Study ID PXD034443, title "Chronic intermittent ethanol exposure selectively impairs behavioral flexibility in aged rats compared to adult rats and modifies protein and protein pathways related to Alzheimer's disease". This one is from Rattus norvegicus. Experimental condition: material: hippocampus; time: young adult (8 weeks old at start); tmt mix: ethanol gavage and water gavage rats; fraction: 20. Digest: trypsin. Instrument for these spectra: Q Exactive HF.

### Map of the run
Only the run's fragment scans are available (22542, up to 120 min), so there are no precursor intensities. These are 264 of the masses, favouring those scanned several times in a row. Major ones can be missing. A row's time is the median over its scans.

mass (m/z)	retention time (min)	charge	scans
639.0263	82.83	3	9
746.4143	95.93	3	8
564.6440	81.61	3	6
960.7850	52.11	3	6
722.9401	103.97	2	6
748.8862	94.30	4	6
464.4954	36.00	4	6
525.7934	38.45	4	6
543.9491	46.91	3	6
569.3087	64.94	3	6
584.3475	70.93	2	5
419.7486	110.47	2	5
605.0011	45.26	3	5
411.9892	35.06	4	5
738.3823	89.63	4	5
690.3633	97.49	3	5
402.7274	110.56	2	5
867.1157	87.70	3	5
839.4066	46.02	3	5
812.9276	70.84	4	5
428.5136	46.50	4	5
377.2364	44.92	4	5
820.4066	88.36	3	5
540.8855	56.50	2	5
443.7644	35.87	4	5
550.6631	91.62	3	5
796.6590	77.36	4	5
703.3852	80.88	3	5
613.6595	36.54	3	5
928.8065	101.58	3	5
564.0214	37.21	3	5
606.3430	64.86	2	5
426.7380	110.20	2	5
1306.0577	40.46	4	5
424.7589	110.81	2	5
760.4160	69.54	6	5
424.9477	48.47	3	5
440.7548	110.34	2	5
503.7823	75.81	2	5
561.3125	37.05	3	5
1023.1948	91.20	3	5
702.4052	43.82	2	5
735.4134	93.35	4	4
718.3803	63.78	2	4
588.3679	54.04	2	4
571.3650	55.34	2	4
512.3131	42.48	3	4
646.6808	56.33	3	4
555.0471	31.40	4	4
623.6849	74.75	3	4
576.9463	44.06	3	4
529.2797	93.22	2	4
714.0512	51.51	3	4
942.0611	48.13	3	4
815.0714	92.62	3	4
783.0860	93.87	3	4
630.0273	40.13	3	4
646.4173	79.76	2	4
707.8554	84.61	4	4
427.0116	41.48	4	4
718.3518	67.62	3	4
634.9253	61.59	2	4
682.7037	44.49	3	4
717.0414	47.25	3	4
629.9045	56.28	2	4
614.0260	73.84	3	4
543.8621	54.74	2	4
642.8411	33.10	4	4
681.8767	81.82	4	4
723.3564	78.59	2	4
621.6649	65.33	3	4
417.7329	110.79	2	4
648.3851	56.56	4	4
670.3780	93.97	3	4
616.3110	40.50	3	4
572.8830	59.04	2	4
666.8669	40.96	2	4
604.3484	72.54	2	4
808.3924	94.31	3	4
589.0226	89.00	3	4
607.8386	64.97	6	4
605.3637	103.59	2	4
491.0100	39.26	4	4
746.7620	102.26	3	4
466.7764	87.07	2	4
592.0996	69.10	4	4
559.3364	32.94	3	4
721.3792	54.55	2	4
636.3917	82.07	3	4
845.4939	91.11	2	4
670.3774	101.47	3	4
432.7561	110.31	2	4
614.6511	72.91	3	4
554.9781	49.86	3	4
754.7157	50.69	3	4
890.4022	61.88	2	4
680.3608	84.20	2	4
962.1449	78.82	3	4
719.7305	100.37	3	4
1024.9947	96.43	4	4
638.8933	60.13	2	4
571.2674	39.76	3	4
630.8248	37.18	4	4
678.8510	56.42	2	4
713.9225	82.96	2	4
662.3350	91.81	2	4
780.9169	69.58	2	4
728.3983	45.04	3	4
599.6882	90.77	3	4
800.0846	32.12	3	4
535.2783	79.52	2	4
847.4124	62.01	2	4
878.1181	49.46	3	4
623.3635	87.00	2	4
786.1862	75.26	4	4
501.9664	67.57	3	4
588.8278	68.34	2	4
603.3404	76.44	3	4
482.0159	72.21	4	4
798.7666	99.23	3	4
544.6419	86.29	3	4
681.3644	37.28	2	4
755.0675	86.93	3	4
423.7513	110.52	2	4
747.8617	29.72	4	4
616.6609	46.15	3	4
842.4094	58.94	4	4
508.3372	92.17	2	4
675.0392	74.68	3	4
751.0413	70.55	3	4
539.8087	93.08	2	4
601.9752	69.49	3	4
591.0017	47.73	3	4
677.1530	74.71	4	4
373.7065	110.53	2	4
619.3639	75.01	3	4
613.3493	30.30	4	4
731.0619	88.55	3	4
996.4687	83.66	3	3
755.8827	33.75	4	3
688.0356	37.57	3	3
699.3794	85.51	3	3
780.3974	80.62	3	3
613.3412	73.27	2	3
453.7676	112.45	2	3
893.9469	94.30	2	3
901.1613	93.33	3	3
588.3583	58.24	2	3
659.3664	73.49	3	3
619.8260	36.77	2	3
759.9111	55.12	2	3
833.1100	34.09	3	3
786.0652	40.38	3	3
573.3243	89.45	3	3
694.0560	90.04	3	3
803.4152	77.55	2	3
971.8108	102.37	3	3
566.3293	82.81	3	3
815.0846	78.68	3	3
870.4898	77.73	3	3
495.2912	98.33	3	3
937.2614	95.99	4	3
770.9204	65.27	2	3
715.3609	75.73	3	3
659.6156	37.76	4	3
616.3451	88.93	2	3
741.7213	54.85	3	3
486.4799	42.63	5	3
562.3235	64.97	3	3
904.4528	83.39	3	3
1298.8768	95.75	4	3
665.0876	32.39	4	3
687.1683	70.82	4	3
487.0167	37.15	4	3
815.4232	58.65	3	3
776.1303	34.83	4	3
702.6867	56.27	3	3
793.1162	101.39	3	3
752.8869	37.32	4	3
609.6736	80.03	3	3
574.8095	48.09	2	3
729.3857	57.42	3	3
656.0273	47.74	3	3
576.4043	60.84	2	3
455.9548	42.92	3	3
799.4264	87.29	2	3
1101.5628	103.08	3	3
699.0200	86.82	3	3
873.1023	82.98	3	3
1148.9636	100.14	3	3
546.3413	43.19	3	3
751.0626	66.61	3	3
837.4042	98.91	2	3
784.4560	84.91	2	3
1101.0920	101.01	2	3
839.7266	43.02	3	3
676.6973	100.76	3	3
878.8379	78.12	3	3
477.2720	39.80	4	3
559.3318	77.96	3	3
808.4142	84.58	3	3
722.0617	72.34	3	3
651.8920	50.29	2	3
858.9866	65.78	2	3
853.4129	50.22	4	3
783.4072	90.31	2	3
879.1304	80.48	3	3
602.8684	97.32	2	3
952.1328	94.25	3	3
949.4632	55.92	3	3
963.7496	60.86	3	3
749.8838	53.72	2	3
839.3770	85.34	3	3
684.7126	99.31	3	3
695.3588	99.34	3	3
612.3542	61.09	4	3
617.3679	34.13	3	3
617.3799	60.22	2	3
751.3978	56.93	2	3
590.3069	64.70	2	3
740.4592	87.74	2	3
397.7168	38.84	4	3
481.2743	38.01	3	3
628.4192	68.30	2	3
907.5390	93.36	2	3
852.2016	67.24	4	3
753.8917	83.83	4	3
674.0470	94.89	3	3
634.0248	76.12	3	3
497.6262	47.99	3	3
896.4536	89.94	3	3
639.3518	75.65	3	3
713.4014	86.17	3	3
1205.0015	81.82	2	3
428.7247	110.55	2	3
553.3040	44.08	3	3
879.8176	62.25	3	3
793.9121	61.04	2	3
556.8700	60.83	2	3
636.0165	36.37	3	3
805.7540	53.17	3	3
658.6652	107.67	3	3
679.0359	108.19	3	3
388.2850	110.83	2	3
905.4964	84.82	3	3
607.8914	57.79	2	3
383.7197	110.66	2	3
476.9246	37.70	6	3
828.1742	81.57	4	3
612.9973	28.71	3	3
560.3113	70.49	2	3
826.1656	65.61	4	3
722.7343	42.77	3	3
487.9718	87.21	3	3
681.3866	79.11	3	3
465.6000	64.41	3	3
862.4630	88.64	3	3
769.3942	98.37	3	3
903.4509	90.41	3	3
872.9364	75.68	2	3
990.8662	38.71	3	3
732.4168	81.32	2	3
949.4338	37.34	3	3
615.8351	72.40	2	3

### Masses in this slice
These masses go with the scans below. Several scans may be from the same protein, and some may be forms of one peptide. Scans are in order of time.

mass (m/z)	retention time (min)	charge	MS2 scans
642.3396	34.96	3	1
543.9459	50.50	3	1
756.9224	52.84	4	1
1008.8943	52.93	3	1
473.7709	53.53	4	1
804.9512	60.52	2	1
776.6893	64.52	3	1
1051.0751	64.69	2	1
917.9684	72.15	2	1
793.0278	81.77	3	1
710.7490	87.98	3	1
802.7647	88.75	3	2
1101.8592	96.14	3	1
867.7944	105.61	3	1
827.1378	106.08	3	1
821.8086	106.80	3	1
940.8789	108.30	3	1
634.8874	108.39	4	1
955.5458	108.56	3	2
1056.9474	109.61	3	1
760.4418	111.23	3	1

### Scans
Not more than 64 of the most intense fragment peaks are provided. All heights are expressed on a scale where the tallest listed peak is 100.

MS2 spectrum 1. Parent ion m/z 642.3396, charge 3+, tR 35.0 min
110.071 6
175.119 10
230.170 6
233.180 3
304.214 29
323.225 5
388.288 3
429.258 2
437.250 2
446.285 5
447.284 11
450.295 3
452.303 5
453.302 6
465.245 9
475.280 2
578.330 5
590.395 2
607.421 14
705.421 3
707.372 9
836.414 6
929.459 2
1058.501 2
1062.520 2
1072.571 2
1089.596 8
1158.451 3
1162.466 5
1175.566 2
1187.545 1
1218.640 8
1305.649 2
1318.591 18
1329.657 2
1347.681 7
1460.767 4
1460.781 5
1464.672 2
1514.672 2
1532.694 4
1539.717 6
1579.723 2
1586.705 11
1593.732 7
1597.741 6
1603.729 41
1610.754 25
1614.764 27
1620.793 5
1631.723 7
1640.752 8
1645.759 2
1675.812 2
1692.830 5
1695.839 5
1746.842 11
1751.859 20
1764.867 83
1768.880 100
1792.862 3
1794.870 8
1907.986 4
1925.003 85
Proposed peptide: (tmtpro)-C(cam)LEENN(-nh3)GVDK(tmtpro)R
Probability: 0.30
Could also be: (tmtpro)-C(cam)LEEN(-nh3)NGVDK(tmtpro)R (0.30); (tmtpro)-C(cam)IEENN(-nh3)GVDK(tmtpro)R (0.05)
Fragment assignments for the leading candidate: 175.12 y1 | 304.21 y2++ | 437.25 a1 | 465.25 b1 | 578.33 b2 | 590.40 y2-NH3 | 607.42 y2 | 705.42 y3-NH3 | 707.37 b3 | 836.41 b4 | 1072.57 y7-NH3 | 1089.60 y7 | 1218.64 y8 | 1318.59 b9 | 1347.68 y9 | 1460.77 y10 | 1925.00 parent

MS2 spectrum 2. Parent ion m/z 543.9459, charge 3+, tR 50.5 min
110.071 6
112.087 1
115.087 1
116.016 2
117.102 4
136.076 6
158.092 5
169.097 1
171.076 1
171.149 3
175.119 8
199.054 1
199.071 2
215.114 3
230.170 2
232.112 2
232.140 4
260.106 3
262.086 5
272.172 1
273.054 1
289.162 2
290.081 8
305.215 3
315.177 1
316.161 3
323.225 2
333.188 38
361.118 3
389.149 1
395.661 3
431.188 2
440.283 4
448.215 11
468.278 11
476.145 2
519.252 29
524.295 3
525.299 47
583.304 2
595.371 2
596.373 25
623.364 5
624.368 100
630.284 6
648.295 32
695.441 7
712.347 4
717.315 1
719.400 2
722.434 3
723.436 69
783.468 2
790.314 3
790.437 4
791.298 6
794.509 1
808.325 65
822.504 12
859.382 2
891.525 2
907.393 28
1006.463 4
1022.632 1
Proposed peptide: (tmtpro)-YGVVVC(cam)EADTGR
Probability: 0.99
Could also be: -
Fragment assignments: 112.09 immonium R-NH3 | 136.08 immonium Y | 158.09 y1-NH3 | 175.12 y1 | 215.11 y2-NH3 | 232.11 int. VC(cam)-CO | 232.14 y2 | 260.11 int. VC(cam) | 262.09 int. C(cam)E-CO | 290.08 int. C(cam)E | 305.22 intact tag | 315.18 y3-H2O | 316.16 y3-NH3 | 333.19 y3 | 361.12 int. C(cam)EA | 389.15 int. VC(cam)E | 395.66 y7-H2O++ | 431.19 y4-NH3 | 440.28 a1 | 448.22 y4 | 468.28 b1 | 476.15 int. C(cam)EAD | 519.25 y5 | 525.30 b2 | 596.37 a3 | 624.37 b3 | 630.28 y6-H2O | 648.30 y6 | 695.44 a4 | 723.44 b4 | 790.31 y7-H2O | 791.30 y7-NH3 | 794.51 a5 | 808.33 y7 | 822.50 b5 | 907.39 y8 | 1006.46 y9

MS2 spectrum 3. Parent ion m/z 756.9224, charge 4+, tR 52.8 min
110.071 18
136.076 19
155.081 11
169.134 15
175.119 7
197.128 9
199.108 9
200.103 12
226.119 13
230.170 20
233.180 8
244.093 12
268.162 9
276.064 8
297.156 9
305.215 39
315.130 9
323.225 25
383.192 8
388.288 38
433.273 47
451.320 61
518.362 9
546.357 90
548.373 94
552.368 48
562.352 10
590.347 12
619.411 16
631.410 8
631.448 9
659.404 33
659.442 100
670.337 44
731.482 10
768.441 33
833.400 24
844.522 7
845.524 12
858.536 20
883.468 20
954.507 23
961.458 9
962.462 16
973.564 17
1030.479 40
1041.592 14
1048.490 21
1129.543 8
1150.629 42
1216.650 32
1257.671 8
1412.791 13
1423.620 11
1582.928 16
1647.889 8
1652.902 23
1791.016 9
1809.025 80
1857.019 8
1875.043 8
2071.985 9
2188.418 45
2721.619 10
Proposed peptide: (tmtpro)-QLIAQDNEPEK(tmtpro)PVADSETK(tmtpro)
Probability: 0.99
Could also be: -
Fragment assignments: 169.13 int. PV-CO | 197.13 int. PV | 200.10 int. AQ | 244.09 int. QD | 305.22 intact tag | 315.13 int. AQD | 383.19 int. PVAD | 433.27 b1 | 451.32 y1 | 518.36 a2 | 546.36 b2 | 552.37 y2 | 562.35 int. EK(tmtpro) | 631.45 a3 | 659.40 int. PEK(tmtpro) | 659.44 b3 | 768.44 y4 | 858.54 b5 | 883.47 y5 | 954.51 y6 | 973.56 b6 | 1150.63 y8 | 1216.65 b8 | 1582.93 y9 | 1791.02 y11-H2O | 1809.03 y11 | 1875.04 b11

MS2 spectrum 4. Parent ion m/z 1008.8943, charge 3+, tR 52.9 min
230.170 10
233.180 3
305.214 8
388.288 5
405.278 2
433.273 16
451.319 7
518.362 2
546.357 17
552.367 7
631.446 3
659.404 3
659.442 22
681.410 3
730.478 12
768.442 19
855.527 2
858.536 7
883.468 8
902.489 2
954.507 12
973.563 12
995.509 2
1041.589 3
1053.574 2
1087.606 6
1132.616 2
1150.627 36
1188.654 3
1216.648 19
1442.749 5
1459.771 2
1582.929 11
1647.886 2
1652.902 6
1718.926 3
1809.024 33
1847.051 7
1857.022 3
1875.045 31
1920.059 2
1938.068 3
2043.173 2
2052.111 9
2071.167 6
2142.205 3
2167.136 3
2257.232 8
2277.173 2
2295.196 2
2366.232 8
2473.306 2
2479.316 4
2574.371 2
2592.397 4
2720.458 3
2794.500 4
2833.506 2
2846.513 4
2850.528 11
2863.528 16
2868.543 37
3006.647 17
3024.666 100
Same neutral mass as scan 3, at another charge and at about the same time. Shared peaks include that scan's y1, y2, y4, y5, y6, y8, y9 and y11.
Proposed peptide: (tmtpro)-QLIAQDNEPEK(tmtpro)PVADSETK(tmtpro)
Probability: 0.99
Could also be: -
Fragment assignments: 305.21 intact tag | 405.28 a1 | 433.27 b1 | 451.32 y1 | 518.36 a2 | 546.36 b2 | 552.37 y2 | 631.45 a3 | 659.40 int. PEK(tmtpro) | 659.44 b3 | 681.41 y3 | 730.48 b4 | 768.44 y4 | 855.53 int. PEK(tmtpro)PV | 858.54 b5 | 883.47 y5 | 954.51 y6 | 973.56 b6 | 1053.57 y7 | 1087.61 b7 | 1132.62 y8-H2O | 1150.63 y8 | 1188.65 a8 | 1216.65 b8 | 1442.75 b10 | 1582.93 y9 | 1809.02 y11 | 1847.05 a11 | 1857.02 b11-H2O | 1875.05 b11 | 1920.06 y12-H2O | 1938.07 y12 | 2043.17 a13 | 2052.11 y13 | 2071.17 b13 | 2142.21 b14 | 2167.14 y14 | 2257.23 b15 | 2277.17 y15-H2O | 2295.20 y15 | 2366.23 y16 | 2473.31 b17 | 2479.32 y17 | 2574.37 b18 | 2592.40 y18 | 3024.67 parent

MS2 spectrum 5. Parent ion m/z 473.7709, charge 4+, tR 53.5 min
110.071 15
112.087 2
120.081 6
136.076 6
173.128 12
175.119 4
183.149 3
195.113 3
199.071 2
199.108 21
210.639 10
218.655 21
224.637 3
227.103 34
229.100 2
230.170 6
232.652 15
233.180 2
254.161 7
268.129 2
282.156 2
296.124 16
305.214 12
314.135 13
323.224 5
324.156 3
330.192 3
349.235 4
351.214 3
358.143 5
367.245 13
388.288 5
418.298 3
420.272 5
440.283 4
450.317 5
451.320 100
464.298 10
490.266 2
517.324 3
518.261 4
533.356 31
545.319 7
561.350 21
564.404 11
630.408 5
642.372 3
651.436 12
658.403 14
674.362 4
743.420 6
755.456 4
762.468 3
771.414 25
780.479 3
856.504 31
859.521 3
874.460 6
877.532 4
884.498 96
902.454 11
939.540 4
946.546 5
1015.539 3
Proposed peptide: LPRPPPPEMPESLK(tmtpro)
Probability: 0.99
Could also be: -
Fragment assignments: 112.09 immonium R-NH3 | 175.12 b3-H2O++ | 183.15 a2 | 195.11 int. PP | 199.11 int. PE-CO | 227.10 int. PE | 229.10 int. MP | 232.65 b4++ | 254.16 int. PR | 296.12 int. PES-H2O | 305.21 intact tag | 314.14 int. PES | 324.16 int. PPE | 349.24 b3-H2O | 351.21 int. PRP | 358.14 int. PEM | 367.25 b3 | 451.32 y1 | 464.30 b4 | 518.26 int. PPPPE | 533.36 a5 | 545.32 int. PRPPP | 561.35 b5 | 564.40 y2 | 630.41 a6 | 642.37 int. PRPPPP | 651.44 y3 | 658.40 b6 | 755.46 b7 | 762.47 y4-H2O | 780.48 y4 | 856.50 a8 | 859.52 y5-H2O | 877.53 y5 | 884.50 b8 | 1015.54 b9

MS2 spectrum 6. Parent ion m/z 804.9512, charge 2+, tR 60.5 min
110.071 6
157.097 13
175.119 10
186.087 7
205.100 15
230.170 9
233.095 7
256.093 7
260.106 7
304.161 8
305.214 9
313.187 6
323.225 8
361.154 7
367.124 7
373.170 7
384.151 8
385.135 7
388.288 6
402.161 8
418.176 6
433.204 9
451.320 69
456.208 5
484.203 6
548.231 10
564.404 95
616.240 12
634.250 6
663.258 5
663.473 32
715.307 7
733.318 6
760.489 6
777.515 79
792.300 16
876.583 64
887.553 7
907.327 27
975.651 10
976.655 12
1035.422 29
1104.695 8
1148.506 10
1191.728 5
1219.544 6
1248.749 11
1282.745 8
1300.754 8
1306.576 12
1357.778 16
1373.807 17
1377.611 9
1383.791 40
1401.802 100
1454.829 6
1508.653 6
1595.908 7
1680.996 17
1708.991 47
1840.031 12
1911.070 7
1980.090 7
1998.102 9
Proposed peptide: TMQGSEVVNVLK(tmtpro)
Probability: 0.99
Could also be: -
Fragment assignments: 186.09 int. QG | 205.10 a2 | 233.10 b2 | 260.11 int. MQ | 305.21 intact tag | 313.19 int. VVN | 361.15 b3 | 373.17 int. GSEV | 402.16 int. QGSE | 418.18 b4 | 451.32 y1 | 564.40 y2 | 616.24 b6-H2O | 634.25 b6 | 663.47 y3 | 715.31 b7-H2O | 733.32 b7 | 760.49 y4-NH3 | 777.52 y4 | 876.58 y5 | 975.65 y6 | 976.66 y6 13C | 1104.70 y7 | 1191.73 y8 | 1248.75 y9

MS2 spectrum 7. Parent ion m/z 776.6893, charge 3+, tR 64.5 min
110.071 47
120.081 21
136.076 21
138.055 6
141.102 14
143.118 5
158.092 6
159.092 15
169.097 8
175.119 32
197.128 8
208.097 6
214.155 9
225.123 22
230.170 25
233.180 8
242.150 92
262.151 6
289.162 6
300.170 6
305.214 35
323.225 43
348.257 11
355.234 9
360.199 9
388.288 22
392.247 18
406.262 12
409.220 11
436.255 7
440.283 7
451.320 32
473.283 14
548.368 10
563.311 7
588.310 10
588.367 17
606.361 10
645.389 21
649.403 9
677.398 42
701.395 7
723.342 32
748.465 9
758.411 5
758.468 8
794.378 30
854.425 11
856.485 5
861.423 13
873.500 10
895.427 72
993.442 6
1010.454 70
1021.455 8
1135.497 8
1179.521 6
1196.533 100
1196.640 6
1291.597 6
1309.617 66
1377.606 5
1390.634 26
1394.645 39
Proposed peptide: (tmtpro)-SPVGLDC(cam)C(cam)NC(cam)C(cam)LDLANR
Probability: 0.90
Could also be: -
Fragment assignments: 158.09 y1-NH3 | 175.12 y1 | 289.16 y2 | 305.21 intact tag | 360.20 y3 | 392.25 b1 | 473.28 y4 | 588.31 y5 | 588.37 b3 | 645.39 b4 | 701.40 y6 | 758.47 b5 | 861.42 y7 | 873.50 b6 | 1021.46 y8 | 1135.50 y9

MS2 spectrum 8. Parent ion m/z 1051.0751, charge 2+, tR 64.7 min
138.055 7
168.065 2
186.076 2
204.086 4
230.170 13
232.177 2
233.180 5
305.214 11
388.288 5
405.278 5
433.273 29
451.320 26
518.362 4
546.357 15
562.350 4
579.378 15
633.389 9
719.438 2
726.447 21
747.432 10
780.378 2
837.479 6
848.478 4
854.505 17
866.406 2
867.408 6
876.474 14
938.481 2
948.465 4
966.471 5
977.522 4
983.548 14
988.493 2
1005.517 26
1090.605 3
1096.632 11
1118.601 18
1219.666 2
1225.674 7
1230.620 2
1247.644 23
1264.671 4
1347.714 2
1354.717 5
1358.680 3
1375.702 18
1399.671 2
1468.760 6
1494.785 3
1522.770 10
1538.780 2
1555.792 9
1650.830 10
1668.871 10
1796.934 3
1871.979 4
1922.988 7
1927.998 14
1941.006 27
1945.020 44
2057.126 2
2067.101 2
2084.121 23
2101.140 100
Proposed peptide: (tmtpro)-QLSNEELEQFQK(tmtpro)
Probability: 0.99
Could also be: -
Fragment assignments: 305.21 intact tag | 405.28 a1 | 433.27 b1 | 451.32 y1 | 518.36 a2 | 546.36 b2 | 562.35 y2-NH3 | 579.38 y2 | 633.39 b3 | 719.44 a4 | 726.45 y3 | 747.43 b4 | 837.48 y4-NH3 | 848.48 a5 | 854.51 y4 | 876.47 b5 | 977.52 a6 | 983.55 y5 | 988.49 b6-NH3 | 1005.52 b6 | 1090.61 a7 | 1096.63 y6 | 1118.60 b7 | 1225.67 y7 | 1230.62 b8-NH3 | 1247.64 b8 | 1347.71 a9 | 1354.72 y8 | 1358.68 b9-NH3 | 1375.70 b9 | 1468.76 y9 | 1522.77 b10 | 1555.79 y10 | 1650.83 b11 | 1668.87 y11 | 2101.14 parent

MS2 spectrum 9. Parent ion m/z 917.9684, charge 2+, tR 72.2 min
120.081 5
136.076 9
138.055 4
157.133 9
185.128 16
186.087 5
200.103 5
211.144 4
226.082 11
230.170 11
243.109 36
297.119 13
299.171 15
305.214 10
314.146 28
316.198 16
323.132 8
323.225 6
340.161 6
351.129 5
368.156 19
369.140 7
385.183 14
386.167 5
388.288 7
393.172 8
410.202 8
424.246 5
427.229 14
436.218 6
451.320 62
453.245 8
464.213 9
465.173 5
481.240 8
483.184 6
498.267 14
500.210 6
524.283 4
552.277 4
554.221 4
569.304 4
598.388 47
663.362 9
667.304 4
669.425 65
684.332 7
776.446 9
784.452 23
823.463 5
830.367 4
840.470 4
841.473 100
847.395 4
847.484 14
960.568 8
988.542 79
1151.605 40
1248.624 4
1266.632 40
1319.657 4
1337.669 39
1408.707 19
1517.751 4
Proposed peptide: LANQAADYFGDAFK(tmtpro)
Probability: 0.99
Could also be: -
Fragment assignments: 120.08 immonium F | 136.08 immonium Y | 157.13 a2 | 185.13 b2 | 186.09 int. AN | 200.10 int. QA | 243.11 int. NQ | 299.17 b3 | 305.21 intact tag | 314.15 int. ANQ | 385.18 int. ANQA | 386.17 int. QAAD | 410.20 b4-NH3 | 427.23 b4 | 451.32 y1 | 481.24 b5-NH3 | 483.18 int. DYFG | 498.27 b5 | 552.28 b6-NH3 | 569.30 b6 | 598.39 y2 | 667.30 b7-NH3 | 669.43 y3 | 684.33 b7 | 784.45 y4 | 823.46 y5-H2O | 830.37 b8-NH3 | 841.47 y5 | 847.40 b8 | 988.54 y6 | 1151.61 y7 | 1248.62 y8-H2O | 1266.63 y8 | 1319.66 y9-H2O | 1337.67 y9 | 1408.71 y10

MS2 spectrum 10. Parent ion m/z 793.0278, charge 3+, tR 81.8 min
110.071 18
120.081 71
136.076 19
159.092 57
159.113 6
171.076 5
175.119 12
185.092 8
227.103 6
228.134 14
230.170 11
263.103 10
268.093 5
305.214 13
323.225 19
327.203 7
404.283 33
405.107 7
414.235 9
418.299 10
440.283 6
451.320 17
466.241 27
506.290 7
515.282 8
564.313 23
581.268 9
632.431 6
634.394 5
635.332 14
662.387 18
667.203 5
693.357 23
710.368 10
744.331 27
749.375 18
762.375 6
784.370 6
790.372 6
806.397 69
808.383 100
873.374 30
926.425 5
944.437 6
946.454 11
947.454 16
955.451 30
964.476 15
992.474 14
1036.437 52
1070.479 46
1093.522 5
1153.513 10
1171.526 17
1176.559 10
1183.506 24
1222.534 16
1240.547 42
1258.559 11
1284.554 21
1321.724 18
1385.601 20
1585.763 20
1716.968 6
Proposed peptide: (tmtpro)-SNENGWTTFYEYDSFGR
Probability: 0.99
Could also be: -
Fragment assignments: 120.08 immonium F | 136.08 immonium Y | 159.09 immonium W | 175.12 y1 | 305.21 intact tag | 466.24 y4 | 506.29 b2 | 581.27 y5 | 635.33 b3 | 744.33 y6 | 749.38 b4 | 806.40 b5 | 873.37 y7 | 964.48 a6 | 992.47 b6 | 1036.44 y8 | 1093.52 b7 | 1176.56 b8-H2O | 1183.51 y9 | 1284.55 y10 | 1385.60 y11

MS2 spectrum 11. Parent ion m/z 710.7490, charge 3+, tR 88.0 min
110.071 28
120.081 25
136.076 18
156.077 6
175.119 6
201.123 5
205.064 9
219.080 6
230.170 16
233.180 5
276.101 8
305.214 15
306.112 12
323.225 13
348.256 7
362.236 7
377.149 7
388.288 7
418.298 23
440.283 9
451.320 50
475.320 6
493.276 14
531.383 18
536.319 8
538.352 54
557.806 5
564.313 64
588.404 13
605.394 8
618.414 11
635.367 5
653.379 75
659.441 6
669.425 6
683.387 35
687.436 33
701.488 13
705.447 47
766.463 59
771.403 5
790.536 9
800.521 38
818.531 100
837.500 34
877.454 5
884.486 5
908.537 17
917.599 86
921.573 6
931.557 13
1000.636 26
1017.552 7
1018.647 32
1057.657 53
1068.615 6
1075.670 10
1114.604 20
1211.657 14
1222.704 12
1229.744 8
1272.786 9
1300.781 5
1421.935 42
Proposed peptide: (tmtpro)-IISSLVTGM(ox)AALDSK(tmtpro)
Probability: 0.99
Could also be: -
Fragment assignments: 201.12 int. IS | 205.06 int. GM(ox) | 219.08 int. M(ox)A | 276.10 int. GM(ox)A | 305.21 intact tag | 306.11 int. TGM(ox) | 377.15 int. TGM(ox)A | 418.30 b1 | 451.32 y1 | 531.38 b2 | 538.35 y2 | 618.41 b3 | 635.37 y3-H2O | 653.38 y3 | 687.44 b4-H2O | 705.45 b4 | 766.46 y4 | 790.54 a5 | 800.52 b5-H2O | 818.53 b5 | 837.50 y5 | 908.54 y6 | 917.60 b6 | 1000.64 b7-H2O | 1018.65 b7 | 1057.66 b8-H2O | 1075.67 b8 | 1222.70 b9 | 1229.74 b10-CH4SO | 1300.78 b11-CH4SO

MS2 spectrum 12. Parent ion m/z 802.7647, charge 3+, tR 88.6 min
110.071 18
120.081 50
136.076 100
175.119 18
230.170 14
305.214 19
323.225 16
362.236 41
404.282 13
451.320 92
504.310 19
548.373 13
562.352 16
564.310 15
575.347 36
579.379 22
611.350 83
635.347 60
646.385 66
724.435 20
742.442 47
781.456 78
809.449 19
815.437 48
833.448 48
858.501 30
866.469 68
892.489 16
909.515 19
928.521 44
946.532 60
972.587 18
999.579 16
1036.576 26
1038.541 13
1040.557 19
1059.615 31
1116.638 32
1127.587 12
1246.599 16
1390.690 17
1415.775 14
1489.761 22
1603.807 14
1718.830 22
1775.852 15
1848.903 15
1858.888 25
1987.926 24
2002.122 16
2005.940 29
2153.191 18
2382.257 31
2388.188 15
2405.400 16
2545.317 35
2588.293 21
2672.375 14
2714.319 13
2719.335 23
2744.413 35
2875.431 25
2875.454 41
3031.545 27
Proposed peptide: (tmtpro)-GW(ox)APTLIGYSMQGLC(cam)K(tmtpro)
Probability: 0.90
Could also be: -
Fragment assignments: 136.08 immonium Y | 305.21 intact tag | 362.24 b1 | 451.32 y1 | 564.31 b2 | 611.35 y2 | 635.35 b3 | 724.44 y3 | 781.46 y4 | 815.44 b5-H2O | 833.45 b5 | 892.49 y5-NH3 | 909.52 y5 | 928.52 b6-H2O | 946.53 b6 | 1040.56 y6 | 1059.62 b7 | 1116.64 b8 | 1127.59 y7

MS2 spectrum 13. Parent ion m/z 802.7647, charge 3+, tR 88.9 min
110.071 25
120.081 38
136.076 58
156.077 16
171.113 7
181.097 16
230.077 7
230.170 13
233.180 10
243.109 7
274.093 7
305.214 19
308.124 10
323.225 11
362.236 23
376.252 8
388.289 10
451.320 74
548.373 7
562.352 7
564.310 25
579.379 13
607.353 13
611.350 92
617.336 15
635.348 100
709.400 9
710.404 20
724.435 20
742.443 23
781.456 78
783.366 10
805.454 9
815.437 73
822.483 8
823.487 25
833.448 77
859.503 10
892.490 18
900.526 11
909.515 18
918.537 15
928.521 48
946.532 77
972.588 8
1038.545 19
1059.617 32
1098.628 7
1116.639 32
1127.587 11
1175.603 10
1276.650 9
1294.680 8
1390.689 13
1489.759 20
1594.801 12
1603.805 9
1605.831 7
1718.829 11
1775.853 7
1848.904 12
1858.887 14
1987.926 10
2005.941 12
Same precursor as scan 12 and at about the same time. Shared peaks include that scan's b7, b8, y1, y2, y3, y4, y5 and y7.
Proposed peptide: (tmtpro)-GW(ox)APTLIGYSMQGLC(cam)K(tmtpro)
Probability: 0.90
Could also be: -
Fragment assignments: 136.08 immonium Y | 171.11 int. IG | 305.21 intact tag | 308.12 int. GYS | 362.24 b1 | 451.32 y1 | 564.31 b2 | 607.35 a3 | 611.35 y2 | 617.34 b3-H2O | 635.35 b3 | 724.44 y3 | 781.46 y4 | 805.45 a5 | 815.44 b5-H2O | 833.45 b5 | 892.49 y5-NH3 | 909.52 y5 | 918.54 a6 | 928.52 b6-H2O | 946.53 b6 | 1059.62 b7 | 1098.63 b8-H2O | 1116.64 b8 | 1127.59 y7

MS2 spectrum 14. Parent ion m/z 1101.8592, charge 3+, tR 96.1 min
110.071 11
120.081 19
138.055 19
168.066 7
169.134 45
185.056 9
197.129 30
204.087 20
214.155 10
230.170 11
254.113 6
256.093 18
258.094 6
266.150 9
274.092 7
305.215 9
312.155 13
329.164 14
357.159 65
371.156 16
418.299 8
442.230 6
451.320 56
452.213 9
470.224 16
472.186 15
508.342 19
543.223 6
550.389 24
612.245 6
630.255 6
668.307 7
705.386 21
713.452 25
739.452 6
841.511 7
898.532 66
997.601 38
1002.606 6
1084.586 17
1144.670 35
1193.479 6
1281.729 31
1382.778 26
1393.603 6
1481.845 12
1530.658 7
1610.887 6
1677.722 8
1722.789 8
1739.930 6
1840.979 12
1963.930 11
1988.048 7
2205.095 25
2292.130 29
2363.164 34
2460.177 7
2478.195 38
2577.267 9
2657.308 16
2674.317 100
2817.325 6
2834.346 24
Proposed peptide: DSAPVC(cam)PVDASGC(cam)FTEEVTHFVGQYVK(tmtpro)
Probability: 0.99
Could also be: -
Fragment assignments: 110.07 immonium H | 120.08 immonium F | 169.13 int. PV-CO | 185.06 b2-H2O | 197.13 int. PV | 256.09 b3-H2O | 305.22 intact tag | 312.16 int. PVD | 357.16 int. PVC(cam) | 371.16 b4 | 442.23 a5 | 451.32 y1 | 452.21 b5-H2O | 470.22 b5 | 472.19 int. C(cam)PVD | 550.39 y2 | 612.25 b6-H2O | 630.26 b6 | 668.31 int. PVC(cam)PVD | 713.45 y3 | 841.51 y4 | 898.53 y5 | 997.60 y6 | 1144.67 y7 | 1281.73 y8 | 1382.78 y9 | 1481.85 y10 | 1610.89 y11 | 1739.93 y12 | 1840.98 y13 | 1988.05 y14 | 2205.10 y16 | 2292.13 y17 | 2363.16 y18 | 2460.18 y19-H2O | 2478.20 y19 | 2577.27 y20 | 2657.31 y21-NH3 | 2674.32 y21 | 2817.33 y22-NH3 | 2834.35 y22

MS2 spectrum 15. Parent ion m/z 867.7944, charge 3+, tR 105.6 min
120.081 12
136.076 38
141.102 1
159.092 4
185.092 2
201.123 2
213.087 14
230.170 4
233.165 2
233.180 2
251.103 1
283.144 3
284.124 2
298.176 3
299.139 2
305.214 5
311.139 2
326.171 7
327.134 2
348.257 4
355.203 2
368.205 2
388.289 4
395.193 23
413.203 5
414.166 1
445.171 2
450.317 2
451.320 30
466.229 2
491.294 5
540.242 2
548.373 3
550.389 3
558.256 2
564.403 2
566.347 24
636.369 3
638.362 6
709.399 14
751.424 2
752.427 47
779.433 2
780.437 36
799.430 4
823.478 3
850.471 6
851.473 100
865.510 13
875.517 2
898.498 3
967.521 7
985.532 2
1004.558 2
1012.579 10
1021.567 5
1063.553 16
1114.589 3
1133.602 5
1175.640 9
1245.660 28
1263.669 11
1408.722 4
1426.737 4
Proposed peptide: (tmtpro)-WFAAAPDLSYYFIWDK(tmtpro)
Probability: 0.99
Could also be: -
Fragment assignments: 120.08 immonium F | 136.08 immonium Y | 159.09 immonium W | 185.09 int. PD-CO | 201.12 int. LS | 213.09 int. PD | 251.10 int. SY | 283.14 int. YF-CO | 284.12 int. APD | 299.14 int. YY-CO | 305.21 intact tag | 311.14 int. YF | 326.17 int. PDL | 327.13 int. YY | 368.21 y3-NH3++ | 413.20 int. PDLS | 414.17 int. SYY | 451.32 y1 | 491.29 b1 | 566.35 y2 | 638.36 b2 | 709.40 b3 | 752.43 y3 | 780.44 b4 | 823.48 a5 | 851.47 b5 | 865.51 y4 | 1012.58 y5 | 1063.55 b7 | 1175.64 y6 | 1245.66 b9-H2O | 1263.67 b9 | 1408.72 b10-H2O | 1426.74 b10

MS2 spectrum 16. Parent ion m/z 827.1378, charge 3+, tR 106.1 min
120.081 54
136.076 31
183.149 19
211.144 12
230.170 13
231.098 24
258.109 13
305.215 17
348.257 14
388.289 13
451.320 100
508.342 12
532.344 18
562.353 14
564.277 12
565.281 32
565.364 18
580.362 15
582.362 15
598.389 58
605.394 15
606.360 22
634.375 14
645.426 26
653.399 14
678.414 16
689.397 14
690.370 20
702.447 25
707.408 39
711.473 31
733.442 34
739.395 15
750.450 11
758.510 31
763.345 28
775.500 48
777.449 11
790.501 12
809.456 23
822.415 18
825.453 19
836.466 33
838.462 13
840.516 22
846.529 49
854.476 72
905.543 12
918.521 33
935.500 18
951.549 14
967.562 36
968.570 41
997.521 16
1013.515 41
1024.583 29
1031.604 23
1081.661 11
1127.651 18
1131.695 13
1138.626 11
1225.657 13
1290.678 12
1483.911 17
Proposed peptide: (tmtpro)-M(ox)LLM(ox)MGLLLPLTYAMK(tmtpro)
Probability: 0.50
Could also be: (tmtpro)-M(ox)LLMM(ox)GLLLPLTYAMK(tmtpro) (0.20)
The peaks do not settle the modification site.
Fragment assignments for the leading candidate: 136.08 immonium Y | 305.22 intact tag | 451.32 y1 | 582.36 y2 | 653.40 y3 | 678.41 b3 | 825.45 b4 | 1013.52 b6 | 1127.65 y7

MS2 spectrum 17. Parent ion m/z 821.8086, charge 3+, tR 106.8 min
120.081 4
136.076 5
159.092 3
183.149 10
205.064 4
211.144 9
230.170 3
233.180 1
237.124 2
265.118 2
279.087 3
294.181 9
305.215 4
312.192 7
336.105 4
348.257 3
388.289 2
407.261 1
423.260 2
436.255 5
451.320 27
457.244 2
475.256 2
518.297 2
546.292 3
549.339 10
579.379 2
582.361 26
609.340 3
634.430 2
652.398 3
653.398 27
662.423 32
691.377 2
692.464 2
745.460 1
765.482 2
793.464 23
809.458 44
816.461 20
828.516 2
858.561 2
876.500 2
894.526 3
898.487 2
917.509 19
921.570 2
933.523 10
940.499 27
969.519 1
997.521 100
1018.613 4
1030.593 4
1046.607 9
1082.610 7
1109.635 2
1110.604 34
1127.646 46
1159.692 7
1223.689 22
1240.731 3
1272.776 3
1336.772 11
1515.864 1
Proposed peptide: (tmtpro)-MLLM(ox)MGLLLPLTYAMK(tmtpro)
Probability: 0.70
Could also be: (tmtpro)-MLLMM(ox)GLLLPLTYAMK(tmtpro) (0.25)
The peaks do not settle the modification site.
Fragment assignments for the leading candidate: 136.08 immonium Y | 183.15 int. LP-CO | 211.14 int. LP | 237.12 int. TY-CO | 265.12 int. TY | 294.18 int. PLT-H2O | 305.22 intact tag | 312.19 int. PLT | 336.11 int. M(ox)MG | 436.26 b1 | 451.32 y1 | 475.26 int. PLTY | 546.29 int. PLTYA | 549.34 b2 | 582.36 y2 | 634.43 a3 | 653.40 y3 | 662.42 b3 | 745.46 b4-CH4SO | 809.46 b4 | 816.46 y4 | 876.50 b5-CH4SO | 917.51 y5 | 933.52 b6-CH4SO | 940.50 b5 | 997.52 b6 | 1030.59 y6 | 1046.61 b7-CH4SO | 1082.61 a7 | 1109.64 y7-H2O | 1110.60 b7 | 1127.65 y7 | 1159.69 b8-CH4SO | 1223.69 b8 | 1240.73 y8 | 1272.78 b9-CH4SO | 1336.77 b9

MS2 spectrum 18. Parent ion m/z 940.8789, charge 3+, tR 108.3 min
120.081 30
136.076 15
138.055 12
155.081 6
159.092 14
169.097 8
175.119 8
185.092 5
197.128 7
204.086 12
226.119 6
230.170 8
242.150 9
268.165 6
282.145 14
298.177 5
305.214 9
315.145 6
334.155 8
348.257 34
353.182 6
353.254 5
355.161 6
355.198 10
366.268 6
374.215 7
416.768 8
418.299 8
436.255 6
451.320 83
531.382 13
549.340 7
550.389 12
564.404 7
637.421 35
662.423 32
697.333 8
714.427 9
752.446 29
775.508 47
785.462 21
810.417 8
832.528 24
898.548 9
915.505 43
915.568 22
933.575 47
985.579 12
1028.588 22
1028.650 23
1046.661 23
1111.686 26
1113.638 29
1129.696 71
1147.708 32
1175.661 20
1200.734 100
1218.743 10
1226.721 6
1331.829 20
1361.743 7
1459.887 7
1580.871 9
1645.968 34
Proposed peptide: (tmtpro)-IIMIGTLTALQWFIYDSVK(tmtpro)
Probability: 0.99
Could also be: -
Fragment assignments: 120.08 immonium F | 136.08 immonium Y | 159.09 immonium W | 242.15 int. LQ | 305.21 intact tag | 315.15 int. QW | 334.16 int. WF | 418.30 b1 | 451.32 y1 | 531.38 b2 | 550.39 y2 | 637.42 y3 | 662.42 b3 | 752.45 y4 | 775.51 b4 | 832.53 b5 | 915.51 y5 | 915.57 b6-H2O | 933.58 b6 | 1028.59 y6 | 1028.65 b7-H2O | 1046.66 b7 | 1129.70 b8-H2O | 1147.71 b8 | 1175.66 y7 | 1200.73 b9-H2O | 1218.74 b9 | 1331.83 b10 | 1361.74 y8 | 1459.89 b11 | 1645.97 b12

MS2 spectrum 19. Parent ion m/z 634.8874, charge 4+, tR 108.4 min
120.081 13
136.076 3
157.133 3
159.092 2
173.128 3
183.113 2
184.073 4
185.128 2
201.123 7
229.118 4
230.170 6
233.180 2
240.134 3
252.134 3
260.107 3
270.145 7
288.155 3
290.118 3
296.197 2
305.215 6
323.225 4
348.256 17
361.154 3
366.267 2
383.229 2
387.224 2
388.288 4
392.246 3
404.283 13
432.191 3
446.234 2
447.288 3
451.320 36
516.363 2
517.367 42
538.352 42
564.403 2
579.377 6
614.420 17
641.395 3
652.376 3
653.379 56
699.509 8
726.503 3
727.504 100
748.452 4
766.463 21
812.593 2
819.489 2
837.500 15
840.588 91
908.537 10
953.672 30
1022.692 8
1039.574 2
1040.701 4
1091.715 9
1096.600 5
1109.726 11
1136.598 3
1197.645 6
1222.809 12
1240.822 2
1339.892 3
Relative to scan 11, this peptide measures about 406.30 Da heavier. Recurring here: scan 11's y1, y2, y3, y4, y5 and y6.
Proposed peptide: (tmtpro)-VLPLIISSLVTGMAALDSK(tmtpro)
Probability: 0.99
Could also be: -
Fragment assignments: 157.13 int. AL-CO | 173.13 int. IS-CO | 183.11 int. IS-H2O | 185.13 int. AL | 201.12 int. IS | 229.12 int. LD | 260.11 int. GMA | 270.15 int. ISS-H2O | 288.16 int. ISS | 290.12 int. TGM | 305.22 intact tag | 361.15 int. TGMA | 387.22 int. SSLV | 404.28 b1 | 451.32 y1 | 517.37 b2 | 538.35 y2 | 614.42 b3 | 653.38 y3 | 699.51 a4 | 727.50 b4 | 748.45 y4-H2O | 766.46 y4 | 812.59 a5 | 819.49 y5-H2O | 837.50 y5 | 840.59 b5 | 908.54 y6 | 953.67 b6 | 1022.69 b7-H2O | 1039.57 y7 | 1040.70 b7 | 1096.60 y8 | 1109.73 b8-H2O | 1197.65 y9 | 1222.81 b9-H2O | 1240.82 b9 | 1339.89 b10

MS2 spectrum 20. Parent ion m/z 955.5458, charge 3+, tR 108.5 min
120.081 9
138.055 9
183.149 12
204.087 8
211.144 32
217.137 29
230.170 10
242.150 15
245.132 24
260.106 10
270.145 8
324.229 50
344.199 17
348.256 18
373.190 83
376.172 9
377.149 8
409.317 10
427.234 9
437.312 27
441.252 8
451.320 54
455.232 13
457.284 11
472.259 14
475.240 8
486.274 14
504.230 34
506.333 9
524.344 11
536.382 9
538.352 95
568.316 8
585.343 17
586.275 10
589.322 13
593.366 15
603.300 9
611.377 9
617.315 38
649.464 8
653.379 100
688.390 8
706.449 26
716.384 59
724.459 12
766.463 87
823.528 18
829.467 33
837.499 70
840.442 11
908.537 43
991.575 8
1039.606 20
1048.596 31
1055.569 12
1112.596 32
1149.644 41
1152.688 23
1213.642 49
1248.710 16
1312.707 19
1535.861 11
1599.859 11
Compared with scan 11, the neutral mass is about 734.39 Da heavier. Shared peaks include scan 11's y1, y2, y3, y4, y5 and y6. Shifted by that mass: scan 11's b1 to 1152.69 (b10 here).
Proposed peptide: MLQMLVLPLIISSLVTGM(ox)AALDSK(tmtpro)
Probability: 0.99
Could also be: -
Fragment assignments: 183.15 int. LP-CO | 211.14 int. LP | 217.14 a2 | 242.15 int. LQ | 245.13 b2 | 260.11 int. QM | 324.23 int. LPL | 344.20 int. MLV | 373.19 b3 | 377.15 int. TGM(ox)A | 437.31 int. LPLI | 451.32 y1 | 457.28 int. MLVL | 472.26 int. QMLV | 486.27 int. LQML | 504.23 b4 | 524.34 int. PLIIS | 538.35 y2 | 589.32 a5 | 611.38 int. PLIISS | 617.32 b5 | 653.38 y3 | 688.39 a6 | 716.38 b6 | 766.46 y4 | 829.47 b7 | 837.50 y5 | 908.54 y6 | 991.58 y7-CH4SO | 1039.61 b9 | 1048.60 y8-CH4SO | 1055.57 y7 | 1112.60 y8 | 1149.64 y9-CH4SO | 1152.69 b10 | 1213.64 y9 | 1248.71 y10-CH4SO | 1312.71 y10 | 1535.86 y13-CH4SO | 1599.86 y13

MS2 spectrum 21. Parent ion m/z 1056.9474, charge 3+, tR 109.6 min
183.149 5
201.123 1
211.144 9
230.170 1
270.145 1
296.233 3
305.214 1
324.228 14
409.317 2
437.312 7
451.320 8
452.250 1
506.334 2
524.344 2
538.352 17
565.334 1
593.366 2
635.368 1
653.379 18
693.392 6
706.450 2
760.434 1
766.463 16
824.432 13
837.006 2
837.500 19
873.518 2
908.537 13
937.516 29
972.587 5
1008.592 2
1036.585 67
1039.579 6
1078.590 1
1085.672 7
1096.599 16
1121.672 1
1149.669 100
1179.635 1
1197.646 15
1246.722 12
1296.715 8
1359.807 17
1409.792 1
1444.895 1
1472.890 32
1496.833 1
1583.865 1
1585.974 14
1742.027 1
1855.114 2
Against scan 20, this peptide measures about 304.20 Da heavier. Recurring here: that scan's y1, y2, y3, y4, y5 and y6.
Proposed peptide: (tmtpro)-M(ox)LQMLVLPLIISSLVTGMAALDSK(tmtpro)
Probability: 0.99
Could also be: -
Fragment assignments: 183.15 int. LP-CO | 201.12 int. IS | 211.14 int. LP | 305.21 intact tag | 324.23 int. LPL | 437.31 int. LPLI | 451.32 y1 | 452.25 b1 | 524.34 int. PLIIS | 538.35 y2 | 565.33 b2 | 635.37 y3-H2O | 653.38 y3 | 693.39 b3 | 760.43 b4-CH4SO | 766.46 y4 | 824.43 b4 | 837.50 y5 | 873.52 b5-CH4SO | 908.54 y6 | 937.52 b5 | 972.59 b6-CH4SO | 1008.59 a6 | 1036.59 b6 | 1039.58 y7 | 1078.59 y8-H2O | 1085.67 b7-CH4SO | 1096.60 y8 | 1121.67 a7 | 1149.67 b7 | 1179.64 y9-H2O | 1197.65 y9 | 1246.72 b8 | 1296.72 y10 | 1359.81 b9 | 1409.79 y11 | 1444.90 a10 | 1472.89 b10 | 1496.83 y12 | 1583.87 y13 | 1585.97 b11 | 1742.03 b13-H2O | 1855.11 b14-H2O

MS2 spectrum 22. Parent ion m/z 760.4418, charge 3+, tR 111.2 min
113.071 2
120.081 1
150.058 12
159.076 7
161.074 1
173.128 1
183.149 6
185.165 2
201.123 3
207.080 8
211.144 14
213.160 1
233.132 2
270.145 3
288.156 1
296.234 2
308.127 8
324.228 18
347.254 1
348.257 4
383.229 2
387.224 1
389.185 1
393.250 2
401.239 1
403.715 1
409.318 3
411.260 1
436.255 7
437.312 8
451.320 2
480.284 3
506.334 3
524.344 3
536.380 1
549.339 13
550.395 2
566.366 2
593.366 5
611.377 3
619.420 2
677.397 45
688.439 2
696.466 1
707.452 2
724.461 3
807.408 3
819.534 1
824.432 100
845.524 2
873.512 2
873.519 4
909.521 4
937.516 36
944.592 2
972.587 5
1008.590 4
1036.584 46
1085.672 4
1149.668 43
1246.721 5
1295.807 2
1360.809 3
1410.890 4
Against scan 21, the neutral mass is about 889.52 Da lighter. The peaks in common include scan 21's b4, b5, b6, b7 and b8. Shifted by that mass: that scan's y7 to 150.06 (y1 here), y8 to 207.08 (y2 here), y9 to 308.13 (y3 here).
Proposed peptide: (tmtpro)-MLQM(ox)LVLPLIISSLVTGM
Probability: 0.99
Could also be: -
Fragment assignments: 150.06 y1 | 159.08 int. TG | 173.13 int. IS-CO | 183.15 int. LP-CO | 185.17 int. LV-CO | 201.12 int. IS | 207.08 y2 | 211.14 int. LP | 213.16 int. LV | 270.15 int. ISS-H2O | 288.16 int. ISS | 308.13 y3 | 324.23 int. LPL | 387.22 int. SSLV | 389.19 y4-H2O | 401.24 int. IISS | 436.26 b1 | 437.31 int. LPLI | 524.34 int. PLIIS | 549.34 b2 | 611.38 int. PLIISS | 677.40 b3 | 807.41 b4-NH3 | 824.43 b4 | 873.52 b5-CH4SO | 909.52 a5 | 937.52 b5 | 972.59 b6-CH4SO | 1008.59 a6 | 1036.58 b6 | 1085.67 b7-CH4SO | 1149.67 b7 | 1246.72 b8 | 1295.81 b9-CH4SO

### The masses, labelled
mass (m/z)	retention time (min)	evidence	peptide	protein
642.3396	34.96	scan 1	(tmtpro)-C(cam)LEENN(-nh3)GVDK(tmtpro)R (only a guess)	Slc1a3, if the peptide is right
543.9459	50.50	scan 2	(tmtpro)-YGVVVC(cam)EADTGR	Gmppb
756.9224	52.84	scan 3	(tmtpro)-QLIAQDNEPEK(tmtpro)PVADSETK(tmtpro)	Slc1a3
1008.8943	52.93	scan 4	(tmtpro)-QLIAQDNEPEK(tmtpro)PVADSETK(tmtpro)	Slc1a3
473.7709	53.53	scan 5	LPRPPPPEMPESLK(tmtpro)	Slc25a3
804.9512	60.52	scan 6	TMQGSEVVNVLK(tmtpro)	Pdcd6ip
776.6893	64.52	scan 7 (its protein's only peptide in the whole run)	(tmtpro)-SPVGLDC(cam)C(cam)NC(cam)C(cam)LDLANR	RCG26937 (A6HLR5) (rests on one peptide)
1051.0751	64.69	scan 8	(tmtpro)-QLSNEELEQFQK(tmtpro)	Iars1
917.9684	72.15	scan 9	LANQAADYFGDAFK(tmtpro)	Pdcd6ip
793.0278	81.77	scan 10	(tmtpro)-SNENGWTTFYEYDSFGR	Tenm4
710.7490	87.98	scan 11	(tmtpro)-IISSLVTGM(ox)AALDSK(tmtpro)	Slc1a3
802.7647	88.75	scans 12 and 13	(tmtpro)-GW(ox)APTLIGYSMQGLC(cam)K(tmtpro)	Slc25a3
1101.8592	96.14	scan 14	DSAPVC(cam)PVDASGC(cam)FTEEVTHFVGQYVK(tmtpro)	Iars1
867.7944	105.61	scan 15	(tmtpro)-WFAAAPDLSYYFIWDK(tmtpro)	Tenm4
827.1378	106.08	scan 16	(tmtpro)-M(ox)LLM(ox)MGLLLPLTYAMK(tmtpro) (only a guess)	Cyc1, if the peptide is right
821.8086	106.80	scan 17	(tmtpro)-MLLM(ox)MGLLLPLTYAMK(tmtpro) (site uncertain)	Cyc1
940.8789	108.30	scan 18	(tmtpro)-IIMIGTLTALQWFIYDSVK(tmtpro)	Slc25a3
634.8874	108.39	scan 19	(tmtpro)-VLPLIISSLVTGMAALDSK(tmtpro)	Slc1a3
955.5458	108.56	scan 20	MLQMLVLPLIISSLVTGM(ox)AALDSK(tmtpro)	Slc1a3
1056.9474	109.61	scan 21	(tmtpro)-M(ox)LQMLVLPLIISSLVTGMAALDSK(tmtpro)	Slc1a3
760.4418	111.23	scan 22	(tmtpro)-MLQM(ox)LVLPLIISSLVTGM	Slc1a3

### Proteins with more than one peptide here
- Scans 3, 4, 11, 19, 20, 21 and 22: 5 peptides of Excitatory amino acid transporter 1 (Slc1a3, P24942). These scans cover residues 91-114 and 524-542 of its 543 residues. Scan 1 may belong here too.
- Scans 5, 12, 13 and 18: 3 peptides of Solute carrier family 25 member 3 (Slc25a3, P16036). These scans cover residues 116-131, 313-331 and 336-349 of its 356 residues.
- Scans 6 and 9: 2 peptides of Programmed cell death 6-interacting protein (Pdcd6ip, Q9QZA2). These scans cover residues 216-229 and 547-558 of its 873 residues.
- Scans 8 and 14: 2 peptides of Isoleucine--tRNA ligase, cytoplasmic (Iars1, F1LS86). These scans cover residues 345-371 and 918-929 of its 1262 residues.
- Scans 10 and 15: 2 peptides of Teneurin transmembrane protein 4 (Tenm4, A0ABK0LJN5). These scans cover residues 1200-1215 and 1781-1797 of its 2864 residues.